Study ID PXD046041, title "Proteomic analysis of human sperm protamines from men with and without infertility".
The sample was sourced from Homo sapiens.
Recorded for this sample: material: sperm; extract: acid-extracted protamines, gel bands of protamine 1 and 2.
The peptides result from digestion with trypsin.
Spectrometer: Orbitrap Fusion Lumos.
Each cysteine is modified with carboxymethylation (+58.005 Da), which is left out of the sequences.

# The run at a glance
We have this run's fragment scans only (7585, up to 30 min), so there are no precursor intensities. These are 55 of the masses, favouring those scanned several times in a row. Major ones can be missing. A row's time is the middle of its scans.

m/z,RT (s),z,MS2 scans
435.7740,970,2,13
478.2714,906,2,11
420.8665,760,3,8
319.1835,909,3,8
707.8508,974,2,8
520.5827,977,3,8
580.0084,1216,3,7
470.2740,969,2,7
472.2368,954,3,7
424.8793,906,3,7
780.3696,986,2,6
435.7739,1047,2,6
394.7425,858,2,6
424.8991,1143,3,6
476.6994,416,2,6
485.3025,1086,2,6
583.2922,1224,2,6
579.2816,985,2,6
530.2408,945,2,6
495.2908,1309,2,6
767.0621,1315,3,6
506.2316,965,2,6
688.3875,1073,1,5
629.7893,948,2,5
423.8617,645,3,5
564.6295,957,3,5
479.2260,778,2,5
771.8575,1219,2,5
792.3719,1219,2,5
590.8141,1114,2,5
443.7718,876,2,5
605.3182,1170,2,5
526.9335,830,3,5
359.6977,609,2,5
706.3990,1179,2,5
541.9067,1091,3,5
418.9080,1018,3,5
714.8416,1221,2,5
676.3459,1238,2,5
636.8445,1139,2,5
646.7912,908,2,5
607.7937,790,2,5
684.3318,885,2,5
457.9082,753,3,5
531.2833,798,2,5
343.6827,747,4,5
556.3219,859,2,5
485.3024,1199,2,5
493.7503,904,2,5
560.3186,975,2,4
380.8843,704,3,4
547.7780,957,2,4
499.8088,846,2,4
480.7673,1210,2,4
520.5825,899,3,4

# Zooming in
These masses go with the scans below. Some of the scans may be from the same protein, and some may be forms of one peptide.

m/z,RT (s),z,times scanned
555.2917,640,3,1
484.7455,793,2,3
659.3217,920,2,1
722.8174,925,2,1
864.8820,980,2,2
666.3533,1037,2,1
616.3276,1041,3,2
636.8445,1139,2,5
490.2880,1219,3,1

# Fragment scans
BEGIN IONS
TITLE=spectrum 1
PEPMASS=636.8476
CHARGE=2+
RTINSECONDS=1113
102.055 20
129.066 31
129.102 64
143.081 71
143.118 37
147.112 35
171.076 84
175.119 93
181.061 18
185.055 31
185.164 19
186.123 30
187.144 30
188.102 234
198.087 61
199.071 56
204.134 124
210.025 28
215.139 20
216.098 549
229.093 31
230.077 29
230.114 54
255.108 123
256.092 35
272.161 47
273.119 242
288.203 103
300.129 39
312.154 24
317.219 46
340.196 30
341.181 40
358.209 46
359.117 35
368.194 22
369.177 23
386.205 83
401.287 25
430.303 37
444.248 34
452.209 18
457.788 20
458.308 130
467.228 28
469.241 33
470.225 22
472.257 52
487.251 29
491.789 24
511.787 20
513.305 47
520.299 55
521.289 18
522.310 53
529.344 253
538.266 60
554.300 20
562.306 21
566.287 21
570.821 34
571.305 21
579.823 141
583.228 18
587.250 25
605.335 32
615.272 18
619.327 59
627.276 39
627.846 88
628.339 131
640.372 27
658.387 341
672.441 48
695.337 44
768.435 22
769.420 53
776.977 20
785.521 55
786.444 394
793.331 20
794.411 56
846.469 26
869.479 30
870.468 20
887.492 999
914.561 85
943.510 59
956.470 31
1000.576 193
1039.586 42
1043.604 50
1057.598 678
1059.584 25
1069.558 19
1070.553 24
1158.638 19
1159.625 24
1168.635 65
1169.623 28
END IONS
Putative IDs:
1. NTGLTQEAGILR | very strong, 99%
Source protein: Uncharacterized protein SPEM3 (SPEM3, A0A1B0GUW6)
Peak annotations:
887.492	y8
1057.598	y10
216.098	b2
786.444	y7
658.387	y6
529.344	y5
273.119	b3
188.102	a2
1000.576	y9
579.823	y11++
628.339	prec-NH3++
458.308	y4
255.108	b3-H2O
288.203	y2
175.119	y1
627.846	prec-H2O++
386.205	b4
198.087	b2-H2O
199.071	b2-NH3
520.299	y10-H2O++
230.114	internal-TQ
769.420	y7-NH3
272.161	internal-TGL
358.209	a4
1039.586	y10-H2O
256.092	b3-NH3
444.248	y8++
570.821	y11-H2O++
469.241	b5-H2O
129.066	internal-AG
869.479	y8-H2O
187.144	internal-LT-CO
487.251	b5
640.372	y6-H2O
401.287	y3
491.789	y9-H2O++
369.177	b4-NH3
768.435	y7-H2O
368.194	b4-H2O
470.225	b5-NH3
870.468	y8-NH3
215.139	internal-LT
102.055	E immonium
1158.638	y11

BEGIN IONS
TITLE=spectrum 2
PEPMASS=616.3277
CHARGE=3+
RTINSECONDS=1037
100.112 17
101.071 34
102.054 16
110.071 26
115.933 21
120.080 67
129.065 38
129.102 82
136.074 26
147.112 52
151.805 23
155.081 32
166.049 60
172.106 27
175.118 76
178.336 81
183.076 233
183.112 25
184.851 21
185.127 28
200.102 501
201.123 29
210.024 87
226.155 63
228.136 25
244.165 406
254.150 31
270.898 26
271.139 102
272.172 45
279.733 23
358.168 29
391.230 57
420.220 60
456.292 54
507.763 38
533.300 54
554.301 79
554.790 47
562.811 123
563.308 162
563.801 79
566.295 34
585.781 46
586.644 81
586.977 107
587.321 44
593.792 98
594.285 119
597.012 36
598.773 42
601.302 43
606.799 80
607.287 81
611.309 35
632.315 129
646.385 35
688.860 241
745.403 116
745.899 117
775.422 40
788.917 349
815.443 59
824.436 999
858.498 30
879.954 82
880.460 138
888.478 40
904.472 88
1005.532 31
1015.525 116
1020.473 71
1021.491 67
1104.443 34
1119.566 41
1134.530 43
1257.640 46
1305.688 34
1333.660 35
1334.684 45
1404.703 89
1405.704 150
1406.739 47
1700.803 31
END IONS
Putative IDs:
1. AQASLLSRPETSSQFPK | very strong, 99%
Source protein: Uncharacterized protein SPEM3 (SPEM3, A0A1B0GUW6)
Peak annotations:
824.436	y15++
200.102	b2
244.165	y2
788.917	y14++
688.860	y12++
183.076	b2-NH3
880.460	y16-NH3++ M+1
632.315	y11++
745.899	y13++ M+1
745.403	y13++
271.139	b3
879.954	y16-NH3++
129.102	y1-H2O
120.080	F immonium
226.155	y2-H2O
391.230	y3
147.112	y1
101.071	Q immonium
201.123	internal-SL
358.168	b4
172.106	a2
183.112	internal-SL-H2O
102.054	E immonium

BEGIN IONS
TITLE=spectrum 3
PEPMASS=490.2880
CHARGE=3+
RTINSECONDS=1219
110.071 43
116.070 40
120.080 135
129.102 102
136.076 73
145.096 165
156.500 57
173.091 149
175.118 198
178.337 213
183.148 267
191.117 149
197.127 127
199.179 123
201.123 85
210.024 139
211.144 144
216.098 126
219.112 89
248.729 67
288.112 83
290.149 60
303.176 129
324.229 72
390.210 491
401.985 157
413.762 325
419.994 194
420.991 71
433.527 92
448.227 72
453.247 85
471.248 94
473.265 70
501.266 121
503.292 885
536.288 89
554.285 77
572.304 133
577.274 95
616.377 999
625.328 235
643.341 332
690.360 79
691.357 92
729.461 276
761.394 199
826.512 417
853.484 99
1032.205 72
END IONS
Putative IDs:
1. TASQLAAPIIISQR | very strong, 99%
Source protein: Isoform 3 of Testis-expressed basic protein 1 (TSBP1, Q5SRN2-3)
Peak annotations:
616.377	y5
503.292	y4
390.210	y3
826.512	y7
643.341	b7
413.762	y7++
729.461	y6
183.148	internal-PI-CO
625.328	b7-H2O
175.118	y1
145.096	a2
173.091	b2
211.144	internal-PI
572.304	b6
303.176	y2
216.098	internal-SQ
501.266	b5
853.484	b9
201.123	internal-IS
324.229	internal-PII

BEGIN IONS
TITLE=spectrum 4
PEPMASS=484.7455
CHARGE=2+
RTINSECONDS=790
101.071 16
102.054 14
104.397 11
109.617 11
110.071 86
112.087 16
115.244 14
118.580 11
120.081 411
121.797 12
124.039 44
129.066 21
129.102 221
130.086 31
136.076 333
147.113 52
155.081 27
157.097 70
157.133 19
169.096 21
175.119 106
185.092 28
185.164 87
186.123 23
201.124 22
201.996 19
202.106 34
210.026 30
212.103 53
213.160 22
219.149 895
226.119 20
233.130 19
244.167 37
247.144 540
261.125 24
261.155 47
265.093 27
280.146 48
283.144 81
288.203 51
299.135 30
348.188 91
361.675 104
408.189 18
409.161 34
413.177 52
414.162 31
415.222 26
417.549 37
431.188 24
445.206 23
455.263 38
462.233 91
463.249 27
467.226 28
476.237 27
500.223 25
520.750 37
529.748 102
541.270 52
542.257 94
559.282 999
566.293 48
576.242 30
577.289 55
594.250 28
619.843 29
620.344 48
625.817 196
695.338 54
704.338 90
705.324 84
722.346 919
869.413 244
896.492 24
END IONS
Putative IDs:
1. VFYPNSNK | very strong, 99%
Source protein: Piercer of microtubule wall 1 protein (PIERCE1, Q5BN46)
Peak annotations:
559.282	y5
722.346	y6
219.149	a2
247.144	b2
120.081	F immonium
136.076	Y immonium
869.413	y7
129.102	y1-H2O
361.675	y6++
542.257	y5-NH3
462.233	y4
348.188	y3
704.338	y6-H2O
705.324	y6-NH3
212.103	internal-PN
147.113	y1
541.270	y5-H2O
413.177	internal-PNSN
280.146	y5++
261.155	y2
130.086	y1-NH3
299.135	internal-PNS
261.125	internal-YP
445.206	y4-NH3
233.130	internal-YP-CO
408.189	internal-FYP

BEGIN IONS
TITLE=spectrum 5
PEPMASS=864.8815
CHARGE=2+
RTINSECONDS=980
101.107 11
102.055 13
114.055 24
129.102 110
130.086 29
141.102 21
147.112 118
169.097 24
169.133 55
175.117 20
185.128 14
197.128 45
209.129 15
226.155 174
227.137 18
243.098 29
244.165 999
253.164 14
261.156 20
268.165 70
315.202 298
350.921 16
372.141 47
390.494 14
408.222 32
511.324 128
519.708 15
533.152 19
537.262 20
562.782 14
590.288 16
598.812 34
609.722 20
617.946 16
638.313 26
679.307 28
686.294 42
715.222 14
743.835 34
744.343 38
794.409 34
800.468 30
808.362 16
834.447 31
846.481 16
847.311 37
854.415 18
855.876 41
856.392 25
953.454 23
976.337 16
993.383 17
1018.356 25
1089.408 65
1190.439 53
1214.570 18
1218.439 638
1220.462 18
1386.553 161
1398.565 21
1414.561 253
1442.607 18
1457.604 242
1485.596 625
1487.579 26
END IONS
Putative IDs:
1. [Acetyl]-AEECPRACAEPVAPK | very strong, 99%
Source protein: Piercer of microtubule wall 1 protein (PIERCE1, Q5BN46)
Peak annotations:
244.165	y2
1218.439	b10
1485.596	b13
315.202	y3
1414.561	b12
1457.604	a13
226.155	y2-H2O
511.324	y5
147.112	y1
129.102	y1-H2O
268.165	internal-PVA
1089.408	b9
169.133	internal-PV-CO
1190.439	a10
372.141	b3
197.128	internal-PV
686.294	internal-PRACAE
855.876	prec-H2O++
744.343	y13++ M+1
598.812	y11++
743.835	y13++
243.098	b2
130.086	y1-NH3
679.307	y12++
1018.356	b8
169.097	internal-AP
114.055	b1
141.102	internal-AP-CO
609.722	b10++
533.152	b4
854.415	y8-H2O
227.137	y2-NH3
590.288	y11-NH3++
808.362	y14++
102.055	E immonium
101.107	K immonium

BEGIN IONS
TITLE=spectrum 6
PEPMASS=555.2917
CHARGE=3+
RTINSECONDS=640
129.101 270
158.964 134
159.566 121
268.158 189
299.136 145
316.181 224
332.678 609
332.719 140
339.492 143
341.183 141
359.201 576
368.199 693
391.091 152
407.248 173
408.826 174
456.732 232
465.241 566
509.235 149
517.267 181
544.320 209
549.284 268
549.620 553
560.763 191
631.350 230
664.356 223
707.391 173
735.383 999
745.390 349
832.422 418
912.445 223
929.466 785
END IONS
Putative IDs:
1. RLHQEAPSNSGKPSR | very strong, 99%
Source protein: Uncharacterized protein SPEM3 (SPEM3, A0A1B0GUW6)
Peak annotations:
735.383	b6
929.466	y9
368.199	b6++
332.678	b5++
359.201	y3
465.241	y9++
549.620	prec-NH3+++
832.422	y8
745.390	y7
549.284	prec-H2O+++
456.732	y9-NH3++
631.350	y6
316.181	y6++
912.445	y9-NH3
664.356	b5
544.320	y5
268.158	b4++
517.267	b9++
707.391	a6
407.248	b3
299.136	internal-PSN

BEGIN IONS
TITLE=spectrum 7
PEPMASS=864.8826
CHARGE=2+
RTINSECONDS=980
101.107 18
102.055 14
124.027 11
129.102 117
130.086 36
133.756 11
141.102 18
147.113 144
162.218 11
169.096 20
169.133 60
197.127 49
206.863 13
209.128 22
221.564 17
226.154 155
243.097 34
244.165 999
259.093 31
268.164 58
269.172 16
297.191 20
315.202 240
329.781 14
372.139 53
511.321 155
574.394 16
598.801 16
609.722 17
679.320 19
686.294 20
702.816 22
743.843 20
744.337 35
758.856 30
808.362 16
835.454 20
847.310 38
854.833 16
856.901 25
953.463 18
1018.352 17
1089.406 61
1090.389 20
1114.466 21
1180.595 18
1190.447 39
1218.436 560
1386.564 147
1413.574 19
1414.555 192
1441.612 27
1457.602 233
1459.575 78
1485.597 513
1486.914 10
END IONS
The same precursor as scan 5 and at about the same time. Shared peaks include that scan's y1, y2, y3, y5, y11++, y12++, y13++ and y14++.
Putative IDs:
1. [Acetyl]-AEECPRACAEPVAPK | very strong, 99%
Source protein: Piercer of microtubule wall 1 protein (PIERCE1, Q5BN46)
Peak annotations:
244.165	y2
1218.436	b10
1485.597	b13
315.202	y3
1457.602	a13
1414.555	b12
226.154	y2-H2O
511.321	y5
1386.564	a12
147.113	y1
129.102	y1-H2O
1089.406	b9
169.133	internal-PV-CO
268.164	internal-PVA
372.139	b3
197.127	internal-PV
1190.447	a10
130.086	y1-NH3
243.097	b2
259.093	internal-EE
686.294	internal-PRACAE
169.096	internal-AP
297.191	y3-H2O
743.843	y13++
679.320	y12++
141.102	internal-AP-CO
101.107	K immonium
1018.352	b8
609.722	b10++
808.362	y14++
598.801	y11++
102.055	E immonium

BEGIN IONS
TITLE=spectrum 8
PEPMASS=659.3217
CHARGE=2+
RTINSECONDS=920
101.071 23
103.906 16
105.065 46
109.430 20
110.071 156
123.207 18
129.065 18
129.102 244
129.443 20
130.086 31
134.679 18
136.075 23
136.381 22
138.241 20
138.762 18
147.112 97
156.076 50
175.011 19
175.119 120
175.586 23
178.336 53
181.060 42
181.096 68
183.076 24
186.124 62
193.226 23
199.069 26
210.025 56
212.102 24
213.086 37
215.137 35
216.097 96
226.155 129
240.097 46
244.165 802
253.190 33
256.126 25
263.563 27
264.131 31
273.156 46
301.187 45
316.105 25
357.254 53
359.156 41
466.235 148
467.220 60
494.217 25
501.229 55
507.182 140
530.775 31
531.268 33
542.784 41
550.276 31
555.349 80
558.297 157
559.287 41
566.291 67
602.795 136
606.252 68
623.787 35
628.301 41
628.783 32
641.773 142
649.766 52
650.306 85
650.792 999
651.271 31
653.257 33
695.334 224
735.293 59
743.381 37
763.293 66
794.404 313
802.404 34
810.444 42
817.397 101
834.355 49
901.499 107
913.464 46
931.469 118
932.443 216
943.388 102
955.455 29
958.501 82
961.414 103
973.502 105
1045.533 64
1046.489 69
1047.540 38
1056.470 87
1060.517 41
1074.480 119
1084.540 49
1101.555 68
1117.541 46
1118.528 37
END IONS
Putative IDs:
1. [Acetyl]-ASGKDTCPTLPK | very strong, 99%
Source protein: Sperm-associated microtubule inner protein 10 (SPMIP10, Q6ZNM6)
Peak annotations:
244.165	y2
129.102	y1-H2O
932.443	y8
602.795	y11++
226.155	y2-H2O
1074.480	b10
943.388	b9-H2O
817.397	y7
147.112	y1
1056.470	b10-H2O
650.306	prec-H2O++
555.349	y5
763.293	b7
735.293	a7
501.229	b5
357.254	y3
240.097	b3-H2O
1117.541	y10
273.156	internal-SGK
1060.517	y9
559.287	y10++
530.775	y9++
550.276	y10-H2O++
130.086	y1-NH3
183.076	b2-H2O

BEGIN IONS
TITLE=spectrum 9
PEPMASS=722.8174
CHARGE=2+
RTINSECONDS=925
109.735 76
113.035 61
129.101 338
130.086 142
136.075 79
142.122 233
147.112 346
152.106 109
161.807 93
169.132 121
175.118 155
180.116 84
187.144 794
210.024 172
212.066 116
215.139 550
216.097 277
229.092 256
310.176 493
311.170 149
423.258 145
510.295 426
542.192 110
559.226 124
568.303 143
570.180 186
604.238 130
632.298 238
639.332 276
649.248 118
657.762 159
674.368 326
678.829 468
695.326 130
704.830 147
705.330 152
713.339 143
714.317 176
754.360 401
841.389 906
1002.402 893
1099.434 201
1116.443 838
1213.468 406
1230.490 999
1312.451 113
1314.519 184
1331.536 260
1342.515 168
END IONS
Putative IDs:
1. LTNNCSDESLYK | very strong, 99%
Source protein: Sperm-associated microtubule inner protein 10 (SPMIP10, Q6ZNM6)
Peak annotations:
1230.490	y10
841.389	y7
1002.402	y8
1116.443	y9
187.144	a2
215.139	b2
310.176	y2
510.295	y4
1213.468	y10-NH3
754.360	y6
147.112	y1
129.101	y1-H2O
216.097	internal-TN
639.332	y5
1331.536	y11
229.092	internal-NN
1314.519	y11-NH3
657.762	y11-NH3++
311.170	b3-H2O
423.258	y3
130.086	y1-NH3
604.238	b5
136.075	Y immonium

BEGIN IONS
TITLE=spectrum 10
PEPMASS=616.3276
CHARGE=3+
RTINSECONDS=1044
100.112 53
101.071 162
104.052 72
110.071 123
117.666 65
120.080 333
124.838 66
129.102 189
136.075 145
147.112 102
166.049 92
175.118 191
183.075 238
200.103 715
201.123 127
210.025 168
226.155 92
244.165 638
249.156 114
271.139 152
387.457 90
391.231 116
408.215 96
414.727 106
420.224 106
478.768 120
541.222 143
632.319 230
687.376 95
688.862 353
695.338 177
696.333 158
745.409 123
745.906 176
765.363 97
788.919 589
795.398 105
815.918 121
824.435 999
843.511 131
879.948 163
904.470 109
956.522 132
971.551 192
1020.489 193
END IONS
The same precursor as scan 2 and at about the same time. Shared peaks include that scan's y1, y2, y3, y11++, y12++, y13++, y14++ and y15++.
Putative IDs:
1. AQASLLSRPETSSQFPK | very strong, 99%
Source protein: Uncharacterized protein SPEM3 (SPEM3, A0A1B0GUW6)
Peak annotations:
824.435	y15++
200.103	b2
244.165	y2
788.919	y14++
688.862	y12++
120.080	F immonium
183.075	b2-NH3
632.319	y11++
1020.489	y9
129.102	y1-H2O
745.906	y13++ M+1
879.948	y16-NH3++
101.071	Q immonium
271.139	b3
201.123	internal-SL
745.409	y13++
815.918	y15-NH3++
391.231	y3
147.112	y1
226.155	y2-H2O

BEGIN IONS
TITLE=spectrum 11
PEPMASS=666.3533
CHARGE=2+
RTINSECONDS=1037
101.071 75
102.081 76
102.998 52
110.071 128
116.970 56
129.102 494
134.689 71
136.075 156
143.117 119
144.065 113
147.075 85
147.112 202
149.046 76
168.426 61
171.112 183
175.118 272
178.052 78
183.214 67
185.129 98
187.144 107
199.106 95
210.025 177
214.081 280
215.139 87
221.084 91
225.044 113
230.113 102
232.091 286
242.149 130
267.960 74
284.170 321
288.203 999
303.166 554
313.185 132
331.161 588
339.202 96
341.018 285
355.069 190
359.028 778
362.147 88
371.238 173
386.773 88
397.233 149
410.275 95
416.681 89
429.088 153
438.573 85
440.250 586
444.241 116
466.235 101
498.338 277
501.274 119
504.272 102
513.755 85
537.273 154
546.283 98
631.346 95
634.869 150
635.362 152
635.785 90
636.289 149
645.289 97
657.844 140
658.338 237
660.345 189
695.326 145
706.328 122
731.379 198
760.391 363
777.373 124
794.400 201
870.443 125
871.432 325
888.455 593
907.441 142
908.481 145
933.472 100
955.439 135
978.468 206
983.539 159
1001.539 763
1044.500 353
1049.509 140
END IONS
Putative IDs:
1. SSGVIQESFLHK | very strong, 99%
Source protein: Uncharacterized protein SPEM3 (SPEM3, A0A1B0GUW6)
Peak annotations:
1001.539	y8
888.455	y7
331.161	b4
303.166	a4
129.102	y1-H2O
760.391	y6
871.432	y7-NH3
284.170	y2
232.091	b3
214.081	b3-H2O
147.112	y1
983.539	y8-H2O
657.844	prec-NH3++
110.071	H immonium
870.443	y7-H2O
501.274	y8++
444.241	b5
631.346	y5
147.075	a2
101.071	Q immonium

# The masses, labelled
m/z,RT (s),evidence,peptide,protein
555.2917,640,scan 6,RLHQEAPSNSGKPSR,SPEM3
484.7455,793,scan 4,VFYPNSNK,PIERCE1
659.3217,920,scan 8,[Acetyl]-ASGKDTCPTLPK,SPMIP10
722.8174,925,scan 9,LTNNCSDESLYK,SPMIP10
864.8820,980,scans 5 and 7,[Acetyl]-AEECPRACAEPVAPK,PIERCE1
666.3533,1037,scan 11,SSGVIQESFLHK,SPEM3
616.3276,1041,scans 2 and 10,AQASLLSRPETSSQFPK,SPEM3
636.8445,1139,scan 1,NTGLTQEAGILR,SPEM3
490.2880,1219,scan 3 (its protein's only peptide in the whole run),TASQLAAPIIISQR,TSBP1 (rests on one peptide)

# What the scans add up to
- Scans 1, 2, 6, 10 and 11: 4 peptides of Uncharacterized protein SPEM3 (SPEM3, A0A1B0GUW6). These scans cover residues 162-178, 761-772, 881-892 and 1176-1190 of its 1196 residues.
- Scans 4, 5 and 7: 2 peptides of Piercer of microtubule wall 1 protein (PIERCE1, Q5BN46). These scans cover residues 2-16 and 76-83 of its 136 residues.
- Scans 8 and 9: 2 peptides of Sperm-associated microtubule inner protein 10 (SPMIP10, Q6ZNM6). These scans cover residues 2-25 of its 134 residues.